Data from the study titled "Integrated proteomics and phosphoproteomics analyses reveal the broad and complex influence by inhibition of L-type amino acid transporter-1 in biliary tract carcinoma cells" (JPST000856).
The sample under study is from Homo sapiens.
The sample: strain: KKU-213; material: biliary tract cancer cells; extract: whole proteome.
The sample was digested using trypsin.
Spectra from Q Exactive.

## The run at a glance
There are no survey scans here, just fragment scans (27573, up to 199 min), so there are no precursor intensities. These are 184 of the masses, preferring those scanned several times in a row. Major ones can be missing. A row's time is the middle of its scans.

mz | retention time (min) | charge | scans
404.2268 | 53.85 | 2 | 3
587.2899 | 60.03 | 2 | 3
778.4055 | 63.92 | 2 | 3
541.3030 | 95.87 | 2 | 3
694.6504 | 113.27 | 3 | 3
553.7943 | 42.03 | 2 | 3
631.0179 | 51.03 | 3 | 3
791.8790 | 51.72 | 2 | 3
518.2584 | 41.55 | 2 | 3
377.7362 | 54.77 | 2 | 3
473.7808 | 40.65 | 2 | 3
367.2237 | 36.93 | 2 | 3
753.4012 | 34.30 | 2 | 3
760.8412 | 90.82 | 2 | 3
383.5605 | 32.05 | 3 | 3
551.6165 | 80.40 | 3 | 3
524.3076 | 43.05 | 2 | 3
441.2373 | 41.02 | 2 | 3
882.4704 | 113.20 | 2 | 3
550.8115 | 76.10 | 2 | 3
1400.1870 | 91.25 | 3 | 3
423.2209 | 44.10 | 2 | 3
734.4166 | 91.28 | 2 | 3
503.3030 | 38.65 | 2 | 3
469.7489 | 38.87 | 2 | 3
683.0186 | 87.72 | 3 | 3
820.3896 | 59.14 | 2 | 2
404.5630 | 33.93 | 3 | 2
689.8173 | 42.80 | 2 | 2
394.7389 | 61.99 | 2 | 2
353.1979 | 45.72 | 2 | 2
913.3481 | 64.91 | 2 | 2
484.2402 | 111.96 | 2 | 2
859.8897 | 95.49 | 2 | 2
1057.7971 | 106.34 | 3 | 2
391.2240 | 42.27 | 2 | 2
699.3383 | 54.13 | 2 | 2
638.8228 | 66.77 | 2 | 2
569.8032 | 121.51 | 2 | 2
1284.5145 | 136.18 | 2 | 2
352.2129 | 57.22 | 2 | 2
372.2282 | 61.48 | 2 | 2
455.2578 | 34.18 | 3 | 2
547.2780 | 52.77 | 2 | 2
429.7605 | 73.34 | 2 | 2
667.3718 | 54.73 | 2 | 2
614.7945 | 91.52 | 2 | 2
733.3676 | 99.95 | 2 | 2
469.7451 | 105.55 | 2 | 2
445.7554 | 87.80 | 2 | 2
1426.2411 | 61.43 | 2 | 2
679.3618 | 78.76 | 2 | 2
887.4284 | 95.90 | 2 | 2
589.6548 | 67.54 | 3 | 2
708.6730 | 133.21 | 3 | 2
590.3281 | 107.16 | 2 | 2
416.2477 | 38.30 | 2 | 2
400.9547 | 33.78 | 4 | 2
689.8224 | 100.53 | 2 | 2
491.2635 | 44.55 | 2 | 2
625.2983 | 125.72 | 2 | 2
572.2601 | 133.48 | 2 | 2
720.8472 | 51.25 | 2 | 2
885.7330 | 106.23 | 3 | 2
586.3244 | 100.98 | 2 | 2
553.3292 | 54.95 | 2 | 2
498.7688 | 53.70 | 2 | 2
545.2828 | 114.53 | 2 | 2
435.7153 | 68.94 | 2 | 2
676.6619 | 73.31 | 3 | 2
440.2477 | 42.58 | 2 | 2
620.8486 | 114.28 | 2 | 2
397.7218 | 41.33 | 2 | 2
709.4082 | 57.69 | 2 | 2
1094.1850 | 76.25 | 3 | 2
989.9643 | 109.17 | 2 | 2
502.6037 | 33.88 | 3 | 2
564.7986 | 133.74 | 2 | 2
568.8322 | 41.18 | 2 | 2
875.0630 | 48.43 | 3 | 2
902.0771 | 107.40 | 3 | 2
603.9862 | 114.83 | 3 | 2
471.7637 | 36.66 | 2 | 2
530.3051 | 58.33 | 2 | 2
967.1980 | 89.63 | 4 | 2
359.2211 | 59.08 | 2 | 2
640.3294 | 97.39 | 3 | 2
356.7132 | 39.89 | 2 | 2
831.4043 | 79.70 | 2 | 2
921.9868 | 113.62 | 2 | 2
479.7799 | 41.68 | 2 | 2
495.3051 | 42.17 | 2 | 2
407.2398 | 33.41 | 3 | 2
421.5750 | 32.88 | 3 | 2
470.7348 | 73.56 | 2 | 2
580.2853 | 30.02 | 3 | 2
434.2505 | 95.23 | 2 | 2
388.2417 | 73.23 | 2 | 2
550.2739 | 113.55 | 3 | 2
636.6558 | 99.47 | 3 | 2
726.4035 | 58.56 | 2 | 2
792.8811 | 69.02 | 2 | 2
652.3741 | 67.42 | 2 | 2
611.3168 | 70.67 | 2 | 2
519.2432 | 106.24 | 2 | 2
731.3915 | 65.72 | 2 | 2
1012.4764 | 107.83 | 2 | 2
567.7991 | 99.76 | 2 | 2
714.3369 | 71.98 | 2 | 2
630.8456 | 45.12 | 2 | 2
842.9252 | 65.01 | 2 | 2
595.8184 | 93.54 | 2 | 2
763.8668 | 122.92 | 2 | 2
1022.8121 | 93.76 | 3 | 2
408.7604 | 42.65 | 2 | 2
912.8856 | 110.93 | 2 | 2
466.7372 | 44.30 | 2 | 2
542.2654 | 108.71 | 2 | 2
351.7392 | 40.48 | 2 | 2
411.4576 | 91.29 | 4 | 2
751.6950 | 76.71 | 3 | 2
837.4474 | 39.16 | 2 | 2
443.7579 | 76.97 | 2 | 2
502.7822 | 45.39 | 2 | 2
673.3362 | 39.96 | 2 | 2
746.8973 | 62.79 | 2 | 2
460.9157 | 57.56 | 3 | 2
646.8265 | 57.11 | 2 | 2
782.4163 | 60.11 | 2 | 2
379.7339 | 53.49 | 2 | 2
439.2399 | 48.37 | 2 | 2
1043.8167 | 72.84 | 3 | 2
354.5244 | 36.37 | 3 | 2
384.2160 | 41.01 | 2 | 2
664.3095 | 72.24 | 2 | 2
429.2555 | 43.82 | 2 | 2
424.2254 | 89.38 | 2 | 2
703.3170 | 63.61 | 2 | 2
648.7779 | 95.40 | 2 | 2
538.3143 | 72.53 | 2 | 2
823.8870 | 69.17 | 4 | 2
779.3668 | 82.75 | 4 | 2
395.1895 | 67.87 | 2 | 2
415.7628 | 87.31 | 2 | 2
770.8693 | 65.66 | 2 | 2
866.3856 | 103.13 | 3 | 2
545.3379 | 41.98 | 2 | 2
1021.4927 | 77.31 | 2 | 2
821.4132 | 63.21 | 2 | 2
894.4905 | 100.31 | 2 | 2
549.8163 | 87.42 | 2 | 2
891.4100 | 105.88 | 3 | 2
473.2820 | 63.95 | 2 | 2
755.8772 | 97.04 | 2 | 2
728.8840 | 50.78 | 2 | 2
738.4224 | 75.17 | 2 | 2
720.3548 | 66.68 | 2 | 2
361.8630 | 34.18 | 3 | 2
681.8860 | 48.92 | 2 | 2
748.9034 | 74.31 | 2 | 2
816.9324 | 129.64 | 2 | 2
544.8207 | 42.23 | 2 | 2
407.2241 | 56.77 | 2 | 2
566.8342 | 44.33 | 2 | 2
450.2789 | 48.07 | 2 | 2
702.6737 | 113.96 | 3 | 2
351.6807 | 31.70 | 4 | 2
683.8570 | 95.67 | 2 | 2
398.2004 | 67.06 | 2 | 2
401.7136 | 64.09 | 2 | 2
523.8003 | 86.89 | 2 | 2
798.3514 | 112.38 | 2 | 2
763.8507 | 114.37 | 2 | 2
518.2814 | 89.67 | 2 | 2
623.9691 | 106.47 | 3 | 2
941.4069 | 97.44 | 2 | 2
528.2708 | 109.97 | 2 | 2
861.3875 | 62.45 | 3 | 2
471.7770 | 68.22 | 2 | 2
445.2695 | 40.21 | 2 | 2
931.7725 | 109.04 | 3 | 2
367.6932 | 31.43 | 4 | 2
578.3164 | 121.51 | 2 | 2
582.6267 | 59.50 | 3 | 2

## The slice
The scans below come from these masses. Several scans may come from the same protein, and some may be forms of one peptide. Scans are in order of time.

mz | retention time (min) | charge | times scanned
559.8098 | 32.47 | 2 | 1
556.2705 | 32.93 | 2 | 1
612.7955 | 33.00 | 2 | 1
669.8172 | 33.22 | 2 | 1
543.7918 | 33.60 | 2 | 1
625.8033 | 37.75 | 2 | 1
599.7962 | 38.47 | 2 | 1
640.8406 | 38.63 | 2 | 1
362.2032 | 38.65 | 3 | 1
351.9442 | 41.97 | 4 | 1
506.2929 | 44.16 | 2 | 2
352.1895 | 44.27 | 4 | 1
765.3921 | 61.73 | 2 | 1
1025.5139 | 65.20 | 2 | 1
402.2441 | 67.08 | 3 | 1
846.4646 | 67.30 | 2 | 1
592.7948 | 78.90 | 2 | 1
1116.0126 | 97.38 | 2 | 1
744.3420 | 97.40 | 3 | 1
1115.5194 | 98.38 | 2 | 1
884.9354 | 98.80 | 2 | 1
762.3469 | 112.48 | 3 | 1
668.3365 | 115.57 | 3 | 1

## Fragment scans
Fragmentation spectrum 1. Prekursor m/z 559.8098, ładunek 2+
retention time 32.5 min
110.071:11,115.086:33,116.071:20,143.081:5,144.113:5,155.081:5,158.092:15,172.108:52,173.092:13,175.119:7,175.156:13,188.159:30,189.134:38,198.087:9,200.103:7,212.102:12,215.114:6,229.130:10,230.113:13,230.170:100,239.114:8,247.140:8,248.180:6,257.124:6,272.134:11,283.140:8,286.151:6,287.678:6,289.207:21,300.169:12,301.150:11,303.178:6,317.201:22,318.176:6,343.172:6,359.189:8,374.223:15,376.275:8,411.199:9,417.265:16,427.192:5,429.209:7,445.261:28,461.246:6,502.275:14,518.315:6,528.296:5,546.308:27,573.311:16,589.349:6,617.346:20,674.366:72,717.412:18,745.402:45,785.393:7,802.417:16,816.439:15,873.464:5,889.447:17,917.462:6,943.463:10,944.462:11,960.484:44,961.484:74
Proposed peptide: [TMT6plex]-SGATAGAAGGR[Methyl] - high
What each peak is: 115.086 internal-AA-CO, 143.081 internal-AA, 155.081 internal-AT-H2O, 172.108 y(1)-NH3, 173.092 internal-AT, 189.134 y(1), 200.103 internal-AGA, 212.102 internal-GAT-H2O, 229.130 y(2)-NH3, 230.113 internal-GAT, 230.170 tag ion, 257.124 internal-GAAG, 286.151 y(3)-NH3, 289.207 a(1), 301.150 internal-GATA, 303.178 y(3), 317.201 b(1), 374.223 b(2), 417.265 a(3), 445.261 b(3), 502.275 y(6), 518.315 a(4), 528.296 b(4)-H2O, 546.308 b(4), 573.311 y(7), 589.349 a(5), 617.346 b(5), 674.366 b(6), 717.412 a(7), 745.402 b(7), 785.393 y(10)-NH3, 802.417 y(10), 816.439 b(8), 873.464 b(9)

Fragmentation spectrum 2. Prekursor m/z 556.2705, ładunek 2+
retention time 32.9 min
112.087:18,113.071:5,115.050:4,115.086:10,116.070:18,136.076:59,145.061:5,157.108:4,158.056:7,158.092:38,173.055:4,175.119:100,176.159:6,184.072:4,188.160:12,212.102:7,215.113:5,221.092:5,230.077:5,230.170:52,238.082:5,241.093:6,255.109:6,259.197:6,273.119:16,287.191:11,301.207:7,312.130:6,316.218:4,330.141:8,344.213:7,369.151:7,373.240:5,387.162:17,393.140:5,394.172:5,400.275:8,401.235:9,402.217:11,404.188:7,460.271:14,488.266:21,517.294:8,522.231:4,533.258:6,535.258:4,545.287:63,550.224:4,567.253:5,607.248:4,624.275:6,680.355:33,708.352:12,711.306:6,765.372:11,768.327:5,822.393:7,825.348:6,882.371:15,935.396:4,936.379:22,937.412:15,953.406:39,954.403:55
Proposed peptide: [TMT6plex]-GGGSGYGGDR - very high
What each peak is: 112.087 imm. R-NH3, 115.050 internal-GG, 136.076 imm. Y, 145.061 internal-GS, 157.108 y(1)-H2O, 158.092 y(1)-NH3, 173.055 internal-GD, 175.119 y(1), 221.092 internal-GY, 230.077 internal-GGD, 230.170 tag ion, 259.197 a(1), 273.119 y(2)-NH3, 287.191 b(1), 316.218 a(2), 330.141 y(3)-NH3, 344.213 b(2), 373.240 a(3), 387.162 y(4)-NH3, 393.140 internal-YGGD, 401.235 b(3), 404.188 y(4), 460.271 a(4), 488.266 b(4), 517.294 a(5), 545.287 b(5), 550.224 y(5)-NH3, 567.253 y(5), 607.248 y(6)-NH3, 624.275 y(6), 680.355 a(6), 708.352 b(6), 711.306 y(7), 765.372 b(7), 768.327 y(8), 822.393 b(8), 825.348 y(9), 937.412 b(9)

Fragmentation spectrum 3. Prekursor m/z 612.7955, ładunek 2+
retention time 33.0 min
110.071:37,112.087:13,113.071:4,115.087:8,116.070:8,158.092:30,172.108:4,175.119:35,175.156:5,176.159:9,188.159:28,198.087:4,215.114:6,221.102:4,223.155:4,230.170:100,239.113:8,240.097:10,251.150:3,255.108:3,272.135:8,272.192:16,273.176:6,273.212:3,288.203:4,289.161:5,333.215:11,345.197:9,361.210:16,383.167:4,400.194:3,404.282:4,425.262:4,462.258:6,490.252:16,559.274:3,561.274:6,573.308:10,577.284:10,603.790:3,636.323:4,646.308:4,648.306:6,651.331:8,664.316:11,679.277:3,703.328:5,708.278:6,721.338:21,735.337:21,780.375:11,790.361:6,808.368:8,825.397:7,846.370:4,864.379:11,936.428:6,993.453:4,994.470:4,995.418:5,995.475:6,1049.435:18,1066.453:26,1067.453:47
Proposed peptide: [TMT6plex]-MESSGSQGGR - very high
What each peak is: 112.087 imm. R-NH3, 158.092 y(1)-NH3, 175.119 y(1), 215.114 y(2)-NH3, 230.170 tag ion, 272.135 y(3)-NH3, 289.161 y(3), 333.215 a(1), 361.210 b(1), 400.194 y(4)-NH3, 462.258 a(2), 490.252 b(2), 559.274 b(3)-H2O, 561.274 y(6), 577.284 b(3), 603.790 prec-H2O²⁺, 636.323 a(4), 646.308 b(4)-H2O, 648.306 y(7), 664.316 b(4), 703.328 b(5)-H2O, 721.338 b(5), 735.337 y(8), 780.375 a(6), 790.361 b(6)-H2O, 808.368 b(6), 846.370 y(9)-H2O, 864.379 y(9), 936.428 b(7), 993.453 b(8)

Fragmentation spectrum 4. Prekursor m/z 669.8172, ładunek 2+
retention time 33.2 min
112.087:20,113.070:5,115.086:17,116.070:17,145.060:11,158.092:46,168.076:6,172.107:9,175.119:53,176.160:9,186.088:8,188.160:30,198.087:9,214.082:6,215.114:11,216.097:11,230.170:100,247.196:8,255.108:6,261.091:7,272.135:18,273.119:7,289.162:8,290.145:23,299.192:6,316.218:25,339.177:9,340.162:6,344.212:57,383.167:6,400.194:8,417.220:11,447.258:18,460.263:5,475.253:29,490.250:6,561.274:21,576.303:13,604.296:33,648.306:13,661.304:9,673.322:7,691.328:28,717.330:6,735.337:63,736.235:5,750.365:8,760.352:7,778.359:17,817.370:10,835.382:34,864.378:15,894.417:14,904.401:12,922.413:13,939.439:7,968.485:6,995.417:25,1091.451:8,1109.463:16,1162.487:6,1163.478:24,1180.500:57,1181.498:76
Compared with scan 3, this peptide measures about 114.04 Da heavier. The peaks in common include that scan's y(1), y(3), y(6), y(7), y(8) and y(9). Shifted by that mass: that scan's b(1) to 475.253 (b(2) here), b(2) to 604.296 (b(3) here), b(3) to 691.328 (b(4) here), b(4) to 778.359 (b(5) here), b(5) to 835.382 (b(6) here).
Proposed peptide: [TMT6plex]-NMESSGSQGGR - very high
What each peak is: 112.087 imm. R-NH3, 145.060 internal-SG, 158.092 y(1)-NH3, 175.119 y(1), 186.088 internal-QG, 198.087 internal-SQ-H2O, 215.114 y(2)-NH3, 216.097 internal-SQ, 230.170 tag ion, 255.108 internal-GSQ-H2O, 261.091 internal-ME, 272.135 y(3)-NH3, 273.119 internal-GSQ, 289.162 y(3), 316.218 a(1), 344.212 b(1), 400.194 y(4)-NH3, 417.220 y(4), 447.258 a(2), 475.253 b(2), 561.274 y(6), 576.303 a(3), 604.296 b(3), 648.306 y(7), 661.304 prec-NH3²⁺, 673.322 b(4)-H2O, 691.328 b(4), 717.330 y(8)-H2O, 735.337 y(8), 750.365 a(5), 760.352 b(5)-H2O, 778.359 b(5), 817.370 b(6)-H2O, 835.382 b(6), 864.378 y(9), 894.417 a(7), 904.401 b(7)-H2O, 922.413 b(7), 995.417 y(10)

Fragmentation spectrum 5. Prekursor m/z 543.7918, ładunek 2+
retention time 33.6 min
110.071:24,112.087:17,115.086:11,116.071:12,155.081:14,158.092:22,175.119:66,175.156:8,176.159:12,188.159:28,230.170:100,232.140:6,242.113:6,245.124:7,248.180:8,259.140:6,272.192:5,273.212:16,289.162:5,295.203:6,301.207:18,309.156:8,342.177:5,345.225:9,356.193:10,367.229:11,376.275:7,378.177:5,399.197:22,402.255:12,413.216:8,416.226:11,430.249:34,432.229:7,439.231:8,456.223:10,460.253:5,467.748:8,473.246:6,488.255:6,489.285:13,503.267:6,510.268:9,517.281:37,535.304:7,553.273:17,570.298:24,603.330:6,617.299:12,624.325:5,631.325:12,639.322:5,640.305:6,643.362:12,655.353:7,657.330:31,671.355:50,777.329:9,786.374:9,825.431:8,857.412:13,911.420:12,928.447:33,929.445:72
Proposed peptide: [TMT6plex]-AESPGPGSR - very high
What each peak is: 112.087 imm. R-NH3, 155.081 internal-PG, 158.092 y(1)-NH3, 175.119 y(1), 230.170 tag ion, 242.113 internal-SPG, 245.124 y(2)-NH3, 273.212 a(1), 301.207 b(1), 309.156 internal-PGPG, 399.197 y(4)-NH3, 402.255 a(2), 416.226 y(4), 430.249 b(2), 456.223 y(5)-NH3, 473.246 y(5), 489.285 a(3), 517.281 b(3), 553.273 y(6)-NH3, 570.298 y(6), 639.322 y(7)-H2O, 640.305 y(7)-NH3, 643.362 a(5), 657.330 y(7), 671.355 b(5), 786.374 y(8), 825.431 b(7)

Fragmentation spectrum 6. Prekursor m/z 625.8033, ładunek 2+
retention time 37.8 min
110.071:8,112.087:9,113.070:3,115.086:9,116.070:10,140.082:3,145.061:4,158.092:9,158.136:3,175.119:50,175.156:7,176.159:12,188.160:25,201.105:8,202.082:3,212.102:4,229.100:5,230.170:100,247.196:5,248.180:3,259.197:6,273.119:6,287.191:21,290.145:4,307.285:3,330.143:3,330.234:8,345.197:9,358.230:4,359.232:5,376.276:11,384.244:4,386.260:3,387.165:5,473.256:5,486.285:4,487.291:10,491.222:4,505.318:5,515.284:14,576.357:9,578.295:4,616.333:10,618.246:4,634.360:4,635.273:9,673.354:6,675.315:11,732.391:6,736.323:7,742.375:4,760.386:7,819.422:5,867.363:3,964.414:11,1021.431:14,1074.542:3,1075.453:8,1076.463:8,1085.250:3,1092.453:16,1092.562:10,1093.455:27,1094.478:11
Proposed peptide: [TMT6plex]-GPMTGSSGGDR - very high
What each peak is: 112.087 imm. R-NH3, 158.092 y(1)-NH3, 175.119 y(1), 202.082 internal-SGG, 230.170 tag ion, 259.197 a(1), 273.119 y(2)-NH3, 287.191 b(1), 290.145 y(2), 330.143 y(3)-NH3, 384.244 b(2), 387.165 y(4)-NH3, 487.291 a(3), 491.222 y(5), 515.284 b(3), 616.333 b(4), 618.246 y(7)-NH3, 635.273 y(7), 673.354 b(5), 732.391 a(6), 736.323 y(8), 742.375 b(6)-H2O, 760.386 b(6), 867.363 y(9), 964.414 y(10)

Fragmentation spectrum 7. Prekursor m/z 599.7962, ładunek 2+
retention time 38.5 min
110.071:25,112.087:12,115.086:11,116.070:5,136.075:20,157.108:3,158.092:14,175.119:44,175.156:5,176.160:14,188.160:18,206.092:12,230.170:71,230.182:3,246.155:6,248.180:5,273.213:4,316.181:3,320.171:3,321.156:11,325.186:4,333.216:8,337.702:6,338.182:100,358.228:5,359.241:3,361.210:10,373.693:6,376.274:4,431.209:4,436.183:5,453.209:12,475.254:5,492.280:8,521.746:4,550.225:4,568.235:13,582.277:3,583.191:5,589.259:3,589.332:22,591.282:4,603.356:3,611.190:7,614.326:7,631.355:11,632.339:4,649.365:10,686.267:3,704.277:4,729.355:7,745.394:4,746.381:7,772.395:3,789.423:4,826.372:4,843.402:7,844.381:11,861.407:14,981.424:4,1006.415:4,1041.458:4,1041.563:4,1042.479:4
Proposed peptide: [TMT6plex]-MGGRN[Deamidated]DYR - very high
What each peak is: 112.087 imm. R-NH3, 136.075 imm. Y, 157.108 y(1)-H2O, 158.092 y(1)-NH3, 175.119 y(1), 230.170 tag ion, 316.181 b(4)²⁺, 320.171 y(2)-H2O, 321.156 y(2)-NH3, 333.216 a(1), 338.182 y(2), 361.210 b(1), 373.693 b(5)²⁺, 431.209 b(6)²⁺, 436.183 y(3)-NH3, 453.209 y(3), 475.254 b(3), 550.225 y(4)-H2O, 568.235 y(4), 591.282 prec-NH3²⁺, 603.356 a(4), 614.326 b(4)-NH3, 631.355 b(4), 729.355 b(5)-NH3, 746.381 b(5), 843.402 b(6)-H2O, 844.381 b(6)-NH3, 861.407 b(6)

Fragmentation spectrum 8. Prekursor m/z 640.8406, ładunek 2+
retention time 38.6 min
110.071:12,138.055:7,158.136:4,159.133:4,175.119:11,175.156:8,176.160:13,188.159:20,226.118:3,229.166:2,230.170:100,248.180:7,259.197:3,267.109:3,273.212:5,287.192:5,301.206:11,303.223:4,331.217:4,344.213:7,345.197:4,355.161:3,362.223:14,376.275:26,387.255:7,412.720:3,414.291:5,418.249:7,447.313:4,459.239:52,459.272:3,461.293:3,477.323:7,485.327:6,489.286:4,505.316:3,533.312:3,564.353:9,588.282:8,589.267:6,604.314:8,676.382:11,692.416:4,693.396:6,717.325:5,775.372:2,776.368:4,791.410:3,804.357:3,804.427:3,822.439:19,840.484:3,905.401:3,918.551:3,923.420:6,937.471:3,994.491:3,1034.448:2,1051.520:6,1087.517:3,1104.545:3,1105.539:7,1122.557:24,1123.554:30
Proposed peptide: [TMT6plex]-GEDGESTK[TMT6plex] - very high
What each peak is: 230.170 tag ion, 259.197 a(1), 287.192 b(1), 376.275 y(1), 477.323 y(2), 564.353 y(3), 588.282 b(4), 693.396 y(4), 717.325 b(5), 804.357 b(6), 905.401 b(7), 994.491 y(7)

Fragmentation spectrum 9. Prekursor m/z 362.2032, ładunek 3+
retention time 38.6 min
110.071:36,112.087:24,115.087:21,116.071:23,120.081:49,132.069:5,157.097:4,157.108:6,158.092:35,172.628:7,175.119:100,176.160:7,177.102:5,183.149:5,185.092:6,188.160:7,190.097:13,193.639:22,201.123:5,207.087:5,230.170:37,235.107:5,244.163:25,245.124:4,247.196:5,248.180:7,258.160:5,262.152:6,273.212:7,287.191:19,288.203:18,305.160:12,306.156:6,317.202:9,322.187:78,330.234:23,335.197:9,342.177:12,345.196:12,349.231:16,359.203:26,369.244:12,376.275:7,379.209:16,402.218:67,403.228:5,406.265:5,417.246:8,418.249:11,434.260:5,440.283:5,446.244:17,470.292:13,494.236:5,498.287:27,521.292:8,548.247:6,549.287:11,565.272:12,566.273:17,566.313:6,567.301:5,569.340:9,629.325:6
Proposed peptide: [TMT6plex]-SEVHDLR - moderate; else [TMT6plex]-SEVDHLR - very low
More than one sequence is compatible with the scan.
What each peak is under the best match: 110.071 imm. H, 112.087 imm. R-NH3, 157.108 y(1)-H2O, 158.092 y(1)-NH3, 175.119 y(1), 230.170 tag ion, 288.203 y(2), 317.202 b(1), 403.228 y(3), 418.249 a(2), 446.244 b(2)

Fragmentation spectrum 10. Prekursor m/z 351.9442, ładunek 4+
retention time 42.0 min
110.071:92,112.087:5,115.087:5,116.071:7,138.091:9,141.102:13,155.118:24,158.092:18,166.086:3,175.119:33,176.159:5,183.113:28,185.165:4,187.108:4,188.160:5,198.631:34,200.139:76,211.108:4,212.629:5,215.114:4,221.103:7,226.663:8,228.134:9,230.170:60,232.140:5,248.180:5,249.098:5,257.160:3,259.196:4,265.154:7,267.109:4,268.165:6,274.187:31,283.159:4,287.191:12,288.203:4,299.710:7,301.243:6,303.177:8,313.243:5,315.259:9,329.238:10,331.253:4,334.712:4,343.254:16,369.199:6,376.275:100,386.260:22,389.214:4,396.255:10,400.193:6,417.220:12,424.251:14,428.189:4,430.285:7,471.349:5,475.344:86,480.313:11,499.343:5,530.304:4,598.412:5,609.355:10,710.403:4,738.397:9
Proposed peptide: [TMT6plex]-LHEEHINAGR - very high
What each peak is: 110.071 imm. H, 112.087 imm. R-NH3, 158.092 y(1)-NH3, 175.119 y(1), 215.114 y(2)-NH3, 230.170 tag ion, 232.140 y(2), 303.177 y(3), 315.259 a(1), 343.254 b(1), 400.193 y(4)-NH3, 417.220 y(4), 480.313 b(2), 530.304 y(5), 609.355 b(3), 710.403 a(4), 738.397 b(4)

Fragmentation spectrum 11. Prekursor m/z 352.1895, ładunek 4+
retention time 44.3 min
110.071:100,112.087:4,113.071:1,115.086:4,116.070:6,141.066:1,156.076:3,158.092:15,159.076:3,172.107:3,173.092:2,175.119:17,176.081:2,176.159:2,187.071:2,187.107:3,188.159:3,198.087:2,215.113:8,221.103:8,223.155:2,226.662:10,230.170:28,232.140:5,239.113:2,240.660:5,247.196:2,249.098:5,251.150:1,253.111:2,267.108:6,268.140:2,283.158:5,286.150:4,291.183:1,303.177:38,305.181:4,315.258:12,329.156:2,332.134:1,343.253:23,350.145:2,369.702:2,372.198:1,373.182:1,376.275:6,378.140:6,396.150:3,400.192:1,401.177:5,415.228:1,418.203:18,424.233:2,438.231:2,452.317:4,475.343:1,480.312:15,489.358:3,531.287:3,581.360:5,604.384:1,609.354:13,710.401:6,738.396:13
Compared with scan 10, the neutral mass is about 0.98 Da heavier. The peaks in common include that scan's b(1), b(2), b(3), b(4), y(1), y(2) and y(3). Moved by the same mass: that scan's y(4) to 418.203, y(5) to 531.287.
Proposed peptide: [TMT6plex]-LHEEHIN[Deamidated]AGR - very high
What each peak is: 110.071 imm. H, 112.087 imm. R-NH3, 158.092 y(1)-NH3, 159.076 internal-N[Deamidated]A-CO, 175.119 y(1), 187.071 internal-N[Deamidated]A, 215.113 y(2)-NH3, 223.155 internal-HI-CO, 230.170 tag ion, 232.140 y(2), 239.113 internal-HE-CO, 240.660 b(2)²⁺, 249.098 internal-HE-H2O, 251.150 internal-HI, 267.108 internal-HE, 286.150 y(3)-NH3, 303.177 y(3), 305.181 b(3)²⁺, 315.258 a(1), 343.253 b(1), 369.702 b(4)²⁺, 378.140 internal-HEE-H2O, 396.150 internal-HEE, 400.192 y(4)-H2O, 401.177 y(4)-NH3, 418.203 y(4), 438.231 b(5)²⁺, 452.317 a(2), 480.312 b(2), 531.287 y(5), 581.360 a(3), 609.354 b(3), 710.401 a(4), 738.396 b(4)

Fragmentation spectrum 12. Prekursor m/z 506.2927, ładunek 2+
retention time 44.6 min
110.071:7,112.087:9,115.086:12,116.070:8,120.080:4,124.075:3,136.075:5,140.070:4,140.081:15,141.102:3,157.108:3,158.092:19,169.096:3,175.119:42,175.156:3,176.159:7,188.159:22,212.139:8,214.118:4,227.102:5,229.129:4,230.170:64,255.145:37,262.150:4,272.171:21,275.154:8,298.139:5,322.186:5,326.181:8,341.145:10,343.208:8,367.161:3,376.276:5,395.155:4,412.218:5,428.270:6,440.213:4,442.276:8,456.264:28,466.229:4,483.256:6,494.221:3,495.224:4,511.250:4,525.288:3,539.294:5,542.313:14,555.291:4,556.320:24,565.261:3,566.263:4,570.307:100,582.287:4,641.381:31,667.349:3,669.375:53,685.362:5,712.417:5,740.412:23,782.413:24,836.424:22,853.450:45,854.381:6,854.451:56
Proposed peptide: [TMT6plex]-PENVAPR - very high
What each peak is: 112.087 imm. R-NH3, 141.102 internal-AP-CO, 157.108 y(1)-H2O, 158.092 y(1)-NH3, 169.096 internal-AP, 175.119 y(1), 214.118 internal-NV, 230.170 tag ion, 255.145 y(2)-NH3, 272.171 y(2), 326.181 y(3)-NH3, 343.208 y(3), 428.270 a(2), 442.276 y(4), 456.264 b(2), 539.294 y(5)-NH3, 542.313 a(3), 556.320 y(5), 570.307 b(3), 641.381 a(4), 667.349 y(6)-H2O, 669.375 b(4), 685.362 y(6), 712.417 a(5), 740.412 b(5)

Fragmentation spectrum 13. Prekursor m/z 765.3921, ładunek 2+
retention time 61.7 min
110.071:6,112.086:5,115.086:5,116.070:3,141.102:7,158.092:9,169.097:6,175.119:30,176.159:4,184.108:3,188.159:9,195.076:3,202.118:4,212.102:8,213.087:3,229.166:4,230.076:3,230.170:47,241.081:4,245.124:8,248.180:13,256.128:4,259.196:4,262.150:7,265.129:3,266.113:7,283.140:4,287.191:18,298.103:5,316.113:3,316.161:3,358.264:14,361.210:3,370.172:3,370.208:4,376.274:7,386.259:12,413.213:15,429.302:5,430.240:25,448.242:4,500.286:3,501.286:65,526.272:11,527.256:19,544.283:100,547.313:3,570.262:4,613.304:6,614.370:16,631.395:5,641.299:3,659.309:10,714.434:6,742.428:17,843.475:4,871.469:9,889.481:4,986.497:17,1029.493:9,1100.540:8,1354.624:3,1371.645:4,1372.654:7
Proposed peptide: [TMT6plex]-GVDLQEN[Deamidated]NPASR - very high
What each peak is: 112.086 imm. R-NH3, 141.102 internal-PA-CO, 158.092 y(1)-NH3, 169.097 internal-PA, 175.119 y(1), 184.108 internal-NP-CO, 212.102 internal-NP, 230.076 internal-N[Deamidated]N, 230.170 tag ion, 245.124 y(2)-NH3, 256.128 internal-PAS, 259.196 a(1), 262.150 y(2), 283.140 internal-NPA, 287.191 b(1), 316.161 y(3)-NH3, 358.264 a(2), 370.172 internal-NPAS, 386.259 b(2), 413.213 y(4)-NH3, 430.240 y(4), 501.286 b(3), 526.272 y(5)-H2O, 527.256 y(5)-NH3, 544.283 y(5), 614.370 b(4), 641.299 y(6)-H2O, 659.309 y(6), 714.434 a(5), 742.428 b(5), 843.475 a(6), 871.469 b(6), 986.497 b(7), 1029.493 y(9), 1100.540 b(8)

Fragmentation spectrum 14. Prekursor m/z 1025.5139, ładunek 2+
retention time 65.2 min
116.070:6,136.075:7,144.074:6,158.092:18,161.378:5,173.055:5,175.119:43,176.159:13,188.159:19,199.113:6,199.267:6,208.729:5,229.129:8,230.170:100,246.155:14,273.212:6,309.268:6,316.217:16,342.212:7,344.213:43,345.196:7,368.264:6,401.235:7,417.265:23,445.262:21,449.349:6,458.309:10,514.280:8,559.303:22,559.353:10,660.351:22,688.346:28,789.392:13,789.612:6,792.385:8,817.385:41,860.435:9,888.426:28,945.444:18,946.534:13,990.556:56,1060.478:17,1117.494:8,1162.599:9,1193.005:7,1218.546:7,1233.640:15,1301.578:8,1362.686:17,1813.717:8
Proposed peptide: [TMT6plex]-NTNEEAGDGTTTATVLAR - very high
What each peak is: 158.092 y(1)-NH3, 173.055 internal-GD, 175.119 y(1), 229.129 y(2)-NH3, 230.170 tag ion, 246.155 y(2), 316.217 a(1), 342.212 y(3)-NH3, 344.213 b(1), 417.265 a(2), 445.262 b(2), 458.309 y(4), 559.303 b(3), 559.353 y(5), 660.351 a(4), 688.346 b(4), 789.392 a(5), 817.385 b(5), 860.435 a(6), 888.426 b(6), 945.444 b(7), 990.556 y(10), 1060.478 b(8), 1117.494 b(9), 1162.599 y(12), 1218.546 b(10), 1233.640 y(13), 1301.578 b(11)-H2O, 1362.686 y(14)

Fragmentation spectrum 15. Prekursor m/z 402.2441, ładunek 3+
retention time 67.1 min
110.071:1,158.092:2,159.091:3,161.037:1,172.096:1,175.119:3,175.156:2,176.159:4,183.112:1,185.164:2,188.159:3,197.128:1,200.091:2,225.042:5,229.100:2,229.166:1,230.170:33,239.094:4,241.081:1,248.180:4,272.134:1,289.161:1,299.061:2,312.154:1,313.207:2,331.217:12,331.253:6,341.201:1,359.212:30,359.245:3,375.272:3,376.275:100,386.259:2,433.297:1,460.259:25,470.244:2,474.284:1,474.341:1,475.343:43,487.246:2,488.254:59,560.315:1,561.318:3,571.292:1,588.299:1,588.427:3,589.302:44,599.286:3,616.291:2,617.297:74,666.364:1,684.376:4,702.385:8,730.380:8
Proposed peptide: WTSLELVK[TMT6plex] - moderate
What each peak is: 159.091 imm. W, 230.170 tag ion, 359.245 y(4)²⁺, 376.275 y(1), 460.259 a(4), 470.244 b(4)-H2O, 475.343 y(2), 488.254 b(4), 588.427 y(3), 589.302 a(5), 599.286 b(5)-H2O, 617.297 b(5), 702.385 a(6), 730.380 b(6)

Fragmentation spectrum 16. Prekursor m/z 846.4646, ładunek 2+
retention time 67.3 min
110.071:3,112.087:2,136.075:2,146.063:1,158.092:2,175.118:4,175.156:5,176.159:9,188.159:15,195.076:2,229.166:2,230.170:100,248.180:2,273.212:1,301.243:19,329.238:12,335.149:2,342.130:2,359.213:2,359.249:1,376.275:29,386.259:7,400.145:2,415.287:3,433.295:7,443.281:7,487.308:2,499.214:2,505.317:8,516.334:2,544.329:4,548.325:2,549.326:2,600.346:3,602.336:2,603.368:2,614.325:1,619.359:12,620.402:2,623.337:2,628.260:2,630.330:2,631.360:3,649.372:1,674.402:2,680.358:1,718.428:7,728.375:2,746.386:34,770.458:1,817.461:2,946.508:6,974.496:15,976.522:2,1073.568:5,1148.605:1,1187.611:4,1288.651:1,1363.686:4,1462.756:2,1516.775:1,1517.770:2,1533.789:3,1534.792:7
Proposed peptide: [TMT6plex]-VGGTSDVEVNEK[TMT6plex] - very high
What each peak is: 230.170 tag ion, 301.243 a(1), 329.238 b(1), 359.249 y(1)-NH3, 376.275 y(1), 386.259 b(2), 415.287 a(3), 443.281 b(3), 487.308 y(2)-H2O, 505.317 y(2), 516.334 a(4), 544.329 b(4), 602.336 y(3)-NH3, 603.368 a(5), 619.359 y(3), 631.360 b(5), 718.428 y(4), 728.375 b(6)-H2O, 746.386 b(6), 946.508 a(8), 974.496 b(8), 1073.568 b(9), 1148.605 y(8), 1187.611 b(10), 1288.651 y(10)-H2O, 1363.686 y(11)

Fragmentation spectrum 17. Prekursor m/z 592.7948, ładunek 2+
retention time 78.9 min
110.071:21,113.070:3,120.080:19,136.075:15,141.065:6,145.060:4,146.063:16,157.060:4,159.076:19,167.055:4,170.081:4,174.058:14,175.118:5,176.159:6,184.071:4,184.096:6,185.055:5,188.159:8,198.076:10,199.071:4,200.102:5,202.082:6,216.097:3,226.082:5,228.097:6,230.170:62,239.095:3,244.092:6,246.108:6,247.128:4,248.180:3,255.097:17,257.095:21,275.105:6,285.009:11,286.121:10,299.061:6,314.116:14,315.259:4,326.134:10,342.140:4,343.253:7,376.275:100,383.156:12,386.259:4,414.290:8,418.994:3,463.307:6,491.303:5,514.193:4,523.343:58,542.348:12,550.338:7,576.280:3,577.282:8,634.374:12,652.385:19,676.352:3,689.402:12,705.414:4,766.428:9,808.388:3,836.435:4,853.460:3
Proposed peptide: [Acetyl]-MTGSNEFK[TMT6plex] - very high
What each peak is: 120.080 imm. F, 141.065 internal-TG-H2O, 145.060 internal-GS, 146.063 a(1), 159.076 internal-TG, 174.058 b(1), 184.071 internal-SN-H2O, 202.082 internal-SN, 216.097 internal-NE-CO, 226.082 internal-NE-H2O, 228.097 internal-TGS-H2O, 230.170 tag ion, 244.092 internal-NE, 246.108 internal-TGS, 257.095 b(2)-H2O, 275.105 b(2), 314.116 b(3)-H2O, 376.275 y(1), 523.343 y(2), 634.374 y(3)-H2O, 652.385 y(3), 766.428 y(4), 836.435 y(5)-NH3, 853.460 y(5)

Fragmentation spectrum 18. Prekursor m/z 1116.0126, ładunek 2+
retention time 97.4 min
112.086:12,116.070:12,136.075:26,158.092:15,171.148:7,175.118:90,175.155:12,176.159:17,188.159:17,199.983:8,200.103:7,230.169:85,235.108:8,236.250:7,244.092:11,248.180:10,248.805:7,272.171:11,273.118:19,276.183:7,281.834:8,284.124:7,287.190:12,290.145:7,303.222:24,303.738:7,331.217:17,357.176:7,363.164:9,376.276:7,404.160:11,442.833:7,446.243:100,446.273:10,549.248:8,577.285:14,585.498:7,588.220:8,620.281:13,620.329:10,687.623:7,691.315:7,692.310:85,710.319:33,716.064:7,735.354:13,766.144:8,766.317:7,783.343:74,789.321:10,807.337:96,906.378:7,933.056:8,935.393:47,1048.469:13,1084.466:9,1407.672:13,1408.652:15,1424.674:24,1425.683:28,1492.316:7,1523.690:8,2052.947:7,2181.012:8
Proposed peptide: [TMT6plex]-TDMDN[Deamidated]QIVVSDYAQMDR - very high
What each peak is: 112.086 imm. R-NH3, 136.075 imm. Y, 158.092 y(1)-NH3, 175.118 y(1), 200.103 internal-AQ, 230.169 tag ion, 235.108 internal-YA, 244.092 internal-N[Deamidated]Q, 273.118 y(2)-NH3, 290.145 y(2), 303.222 a(1), 331.217 b(1), 357.176 internal-N[Deamidated]QI, 363.164 internal-YAQ, 404.160 y(3)-NH3, 446.243 b(2), 549.248 y(4), 577.285 b(3), 620.281 y(5), 692.310 b(4), 766.317 y(6)-NH3, 783.343 y(6), 789.321 b(5)-H2O, 807.337 b(5), 935.393 b(6), 1048.469 b(7), 1084.466 y(9), 1424.674 y(12), 1425.683 y(12) isotope

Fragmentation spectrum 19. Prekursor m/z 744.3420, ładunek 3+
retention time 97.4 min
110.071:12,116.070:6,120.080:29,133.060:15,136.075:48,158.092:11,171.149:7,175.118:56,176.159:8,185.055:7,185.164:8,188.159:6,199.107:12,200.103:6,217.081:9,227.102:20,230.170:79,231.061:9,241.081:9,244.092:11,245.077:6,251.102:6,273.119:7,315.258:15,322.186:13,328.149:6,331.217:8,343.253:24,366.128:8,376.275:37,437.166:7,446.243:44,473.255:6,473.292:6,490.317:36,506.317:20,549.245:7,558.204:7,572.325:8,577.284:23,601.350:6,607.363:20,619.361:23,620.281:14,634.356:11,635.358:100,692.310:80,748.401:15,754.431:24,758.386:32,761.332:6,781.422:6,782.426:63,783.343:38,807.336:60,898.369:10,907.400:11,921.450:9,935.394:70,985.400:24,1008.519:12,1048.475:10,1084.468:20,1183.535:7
Same neutral mass as scan 18, in a different charge state and at about the same time. The peaks in common include scan 18's b(5), b(6), b(7), y(1), y(4), y(5), y(6) and y(9).
Proposed peptide: [TMT6plex]-TDMDN[Deamidated]QIVVSDYAQMDR - very high
What each peak is: 136.075 imm. Y, 158.092 y(1)-NH3, 175.118 y(1), 200.103 internal-AQ, 230.170 tag ion, 231.061 internal-DN[Deamidated], 244.092 internal-N[Deamidated]Q, 273.119 y(2)-NH3, 331.217 b(1), 366.128 internal-SDY, 437.166 internal-SDYA, 446.243 b(2), 549.245 y(4), 577.284 b(3), 620.281 y(5), 692.310 b(4), 783.343 y(6), 807.336 b(5), 898.369 y(7), 907.400 a(6), 935.394 b(6), 985.400 y(8), 1048.475 b(7), 1084.468 y(9), 1183.535 y(10)

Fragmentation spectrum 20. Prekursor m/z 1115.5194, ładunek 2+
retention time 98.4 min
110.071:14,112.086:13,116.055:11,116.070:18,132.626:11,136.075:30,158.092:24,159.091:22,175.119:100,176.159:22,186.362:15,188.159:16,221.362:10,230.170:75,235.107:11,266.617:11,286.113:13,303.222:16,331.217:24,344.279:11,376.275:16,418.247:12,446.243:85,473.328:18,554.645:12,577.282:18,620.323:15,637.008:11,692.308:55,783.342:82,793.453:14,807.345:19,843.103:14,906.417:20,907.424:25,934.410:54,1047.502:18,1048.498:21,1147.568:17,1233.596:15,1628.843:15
Compared with scan 19, this peptide measures about 0.98 Da lighter. The peaks in common include scan 19's b(1), b(2), b(3), b(4), y(1) and y(6). Shifted by that mass: scan 19's b(6) to 934.410, b(7) to 1047.502.
Proposed peptide: [TMT6plex]-TDMDNQIVVSDYAQMDR - very high
What each peak is: 112.086 imm. R-NH3, 136.075 imm. Y, 158.092 y(1)-NH3, 175.119 y(1), 230.170 tag ion, 235.107 internal-YA, 303.222 a(1), 331.217 b(1), 418.247 a(2), 446.243 b(2), 577.282 b(3), 692.308 b(4), 783.342 y(6), 906.417 a(6), 934.410 b(6), 1047.502 b(7), 1048.498 b(7) isotope

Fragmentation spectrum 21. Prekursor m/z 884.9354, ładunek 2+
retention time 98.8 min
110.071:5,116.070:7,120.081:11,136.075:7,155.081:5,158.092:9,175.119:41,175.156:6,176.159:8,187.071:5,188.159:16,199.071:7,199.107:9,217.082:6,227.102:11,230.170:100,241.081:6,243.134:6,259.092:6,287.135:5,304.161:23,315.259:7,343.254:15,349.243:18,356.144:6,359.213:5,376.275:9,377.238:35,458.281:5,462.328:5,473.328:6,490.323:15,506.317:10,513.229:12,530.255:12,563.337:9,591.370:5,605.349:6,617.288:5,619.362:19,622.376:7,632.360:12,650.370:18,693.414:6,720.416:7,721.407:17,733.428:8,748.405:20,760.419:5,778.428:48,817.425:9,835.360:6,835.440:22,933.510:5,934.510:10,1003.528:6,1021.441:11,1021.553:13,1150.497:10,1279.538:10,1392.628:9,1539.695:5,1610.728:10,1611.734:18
Proposed peptide: [TMT6plex]-FLEESVSMSPEER - very high
What each peak is: 120.081 imm. F, 158.092 y(1)-NH3, 175.119 y(1), 199.071 internal-ES-H2O, 199.107 internal-PE-CO, 217.082 internal-ES, 227.102 internal-PE, 230.170 tag ion, 241.081 internal-EE-H2O, 243.134 internal-LE, 259.092 internal-EE, 287.135 y(2)-NH3, 304.161 y(2), 349.243 a(1), 356.144 internal-PEE, 377.238 b(1), 462.328 a(2), 490.323 b(2), 513.229 y(4)-NH3, 530.255 y(4), 591.370 a(3), 617.288 y(5), 619.362 b(3), 720.416 a(4), 748.405 b(4), 817.425 b(5)-H2O, 835.360 y(7), 835.440 b(5), 934.510 b(6), 1003.528 b(7)-H2O, 1150.497 y(10), 1279.538 y(11), 1392.628 y(12)

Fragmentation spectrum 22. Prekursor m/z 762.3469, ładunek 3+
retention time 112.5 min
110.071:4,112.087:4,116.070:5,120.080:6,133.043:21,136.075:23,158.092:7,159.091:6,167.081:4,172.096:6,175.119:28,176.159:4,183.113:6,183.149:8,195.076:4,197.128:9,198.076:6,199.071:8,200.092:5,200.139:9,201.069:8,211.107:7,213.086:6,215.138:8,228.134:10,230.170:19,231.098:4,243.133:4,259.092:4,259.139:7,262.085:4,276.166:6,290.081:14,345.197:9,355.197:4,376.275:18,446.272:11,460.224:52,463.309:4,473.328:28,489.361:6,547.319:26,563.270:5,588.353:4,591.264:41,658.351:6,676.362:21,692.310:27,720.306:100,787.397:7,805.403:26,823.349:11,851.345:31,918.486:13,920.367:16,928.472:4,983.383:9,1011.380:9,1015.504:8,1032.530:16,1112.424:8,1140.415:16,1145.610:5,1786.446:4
Proposed peptide: [TMT6plex]-DDMEMC[Carbamidomethyl]ELNLEETGLTR - very high
What each peak is: 112.087 imm. R-NH3, 133.043 imm. C(cam), 158.092 y(1)-NH3, 175.119 y(1), 197.128 internal-LT-H2O, 200.139 internal-LN-CO, 213.086 internal-ET-H2O, 215.138 internal-LT, 228.134 internal-LN, 230.170 tag ion, 231.098 internal-ET, 243.133 internal-EL, 259.092 internal-EE, 259.139 y(2)-NH3, 262.085 internal-C[Carbamidomethyl]E-CO, 276.166 y(2), 290.081 internal-C[Carbamidomethyl]E, 345.197 b(1), 446.272 y(4), 460.224 b(2), 547.319 y(5), 563.270 a(3), 591.264 b(3), 658.351 y(6)-H2O, 676.362 y(6), 692.310 a(4), 720.306 b(4), 787.397 y(7)-H2O, 805.403 y(7), 823.349 a(5), 851.345 b(5), 918.486 y(8), 983.383 a(6), 1011.380 b(6), 1015.504 y(9)-NH3, 1032.530 y(9), 1112.424 a(7), 1140.415 b(7), 1145.610 y(10)

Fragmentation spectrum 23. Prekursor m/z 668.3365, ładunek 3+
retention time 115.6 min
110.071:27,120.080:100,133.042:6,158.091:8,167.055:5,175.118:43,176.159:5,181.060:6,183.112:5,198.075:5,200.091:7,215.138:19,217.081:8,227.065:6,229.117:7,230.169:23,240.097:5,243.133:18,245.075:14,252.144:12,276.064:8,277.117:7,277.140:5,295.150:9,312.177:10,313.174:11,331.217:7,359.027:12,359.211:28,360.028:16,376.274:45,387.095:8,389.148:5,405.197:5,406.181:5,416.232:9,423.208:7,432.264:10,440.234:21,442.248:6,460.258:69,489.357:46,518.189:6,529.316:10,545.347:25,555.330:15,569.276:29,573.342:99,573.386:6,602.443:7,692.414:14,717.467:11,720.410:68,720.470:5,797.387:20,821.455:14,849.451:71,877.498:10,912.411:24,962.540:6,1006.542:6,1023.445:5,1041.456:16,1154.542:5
Proposed peptide: [TMT6plex]-ETIFELEDEVEQHR - very high
What each peak is: 110.071 imm. H, 120.080 imm. F, 158.091 y(1)-NH3, 175.118 y(1), 215.138 internal-TI, 217.081 internal-ED-CO, 227.065 internal-ED-H2O, 229.117 internal-EV, 230.169 tag ion, 243.133 internal-EL, 245.075 internal-ED, 277.117 internal-FE, 295.150 y(2)-NH3, 312.177 y(2), 331.217 a(1), 359.211 b(1), 423.208 y(3)-NH3, 432.264 a(2), 440.234 y(3), 442.248 b(2)-H2O, 460.258 b(2), 545.347 a(3), 555.330 b(3)-H2O, 569.276 y(4), 573.342 b(3), 692.414 a(4), 720.410 b(4), 797.387 y(6), 821.455 a(5), 849.451 b(5), 912.411 y(7), 962.540 b(6), 1023.445 y(8)-H2O, 1041.456 y(8), 1154.542 y(9)

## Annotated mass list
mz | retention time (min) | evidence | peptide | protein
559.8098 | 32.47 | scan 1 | [TMT6plex]-SGATAGAAGGR[Methyl] | CCT4
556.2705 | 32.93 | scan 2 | [TMT6plex]-GGGSGYGGDR | TAF15
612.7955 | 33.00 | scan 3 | [TMT6plex]-MESSGSQGGR | TAF15
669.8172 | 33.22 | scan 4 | [TMT6plex]-NMESSGSQGGR | TAF15
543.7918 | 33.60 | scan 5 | [TMT6plex]-AESPGPGSR | MYCBP2
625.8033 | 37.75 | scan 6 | [TMT6plex]-GPMTGSSGGDR | TAF15
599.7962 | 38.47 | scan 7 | [TMT6plex]-MGGRN[Deamidated]DYR | TAF15
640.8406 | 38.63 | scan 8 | [TMT6plex]-GEDGESTK[TMT6plex] | MYCBP2
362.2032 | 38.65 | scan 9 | [TMT6plex]-SEVHDLR (uncertain) | KIF15, if the peptide is right
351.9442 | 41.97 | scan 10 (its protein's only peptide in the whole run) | [TMT6plex]-LHEEHINAGR | STX17 (rests on one peptide)
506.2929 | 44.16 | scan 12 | [TMT6plex]-PENVAPR | CCT4
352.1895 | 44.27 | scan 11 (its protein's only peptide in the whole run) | [TMT6plex]-LHEEHIN[Deamidated]AGR | STX17 (rests on one peptide)
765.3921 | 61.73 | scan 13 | [TMT6plex]-GVDLQEN[Deamidated]NPASR | RAB5C
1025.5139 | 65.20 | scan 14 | [TMT6plex]-NTNEEAGDGTTTATVLAR | HSPD1
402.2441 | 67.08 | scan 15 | WTSLELVK[TMT6plex] (uncertain) | MYCBP2, if the peptide is right
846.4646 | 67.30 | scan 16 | [TMT6plex]-VGGTSDVEVNEK[TMT6plex] | HSPD1
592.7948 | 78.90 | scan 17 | [Acetyl]-MTGSNEFK[TMT6plex] | BUB3
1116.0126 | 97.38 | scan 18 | [TMT6plex]-TDMDN[Deamidated]QIVVSDYAQMDR | CCT4
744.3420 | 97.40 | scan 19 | [TMT6plex]-TDMDN[Deamidated]QIVVSDYAQMDR | CCT4
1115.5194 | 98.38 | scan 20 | [TMT6plex]-TDMDNQIVVSDYAQMDR | CCT4
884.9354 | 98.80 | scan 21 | [TMT6plex]-FLEESVSMSPEER | UCHL3
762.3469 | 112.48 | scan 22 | [TMT6plex]-DDMEMC[Carbamidomethyl]ELNLEETGLTR | MYO6
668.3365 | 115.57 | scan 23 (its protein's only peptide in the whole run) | [TMT6plex]-ETIFELEDEVEQHR | SPECC1L (rests on one peptide)

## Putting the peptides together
- Scans 1, 12, 18, 19 and 20: 3 peptides of T-complex protein 1 subunit delta (CCT4, P50991). These scans cover residues 2-19 and 258-274 of its 539 residues.
- Scans 2, 3, 4, 6 and 7: 5 peptides of TATA-binding protein-associated factor 2N (TAF15, Q92804). These scans cover residues 91-101, 196-206, 536-545 and 577-584 of its 592 residues.
- Scans 5 and 8: 2 peptides of E3 ubiquitin-protein ligase MYCBP2 (MYCBP2, O75592). These scans cover residues 612-619 and 2810-2818 of its 4678 residues. Scan 15 may belong here too.
- Scans 14 and 16: 2 peptides of 60 kDa heat shock protein, mitochondrial (HSPD1, P10809). These scans cover residues 104-121 and 406-417 of its 573 residues.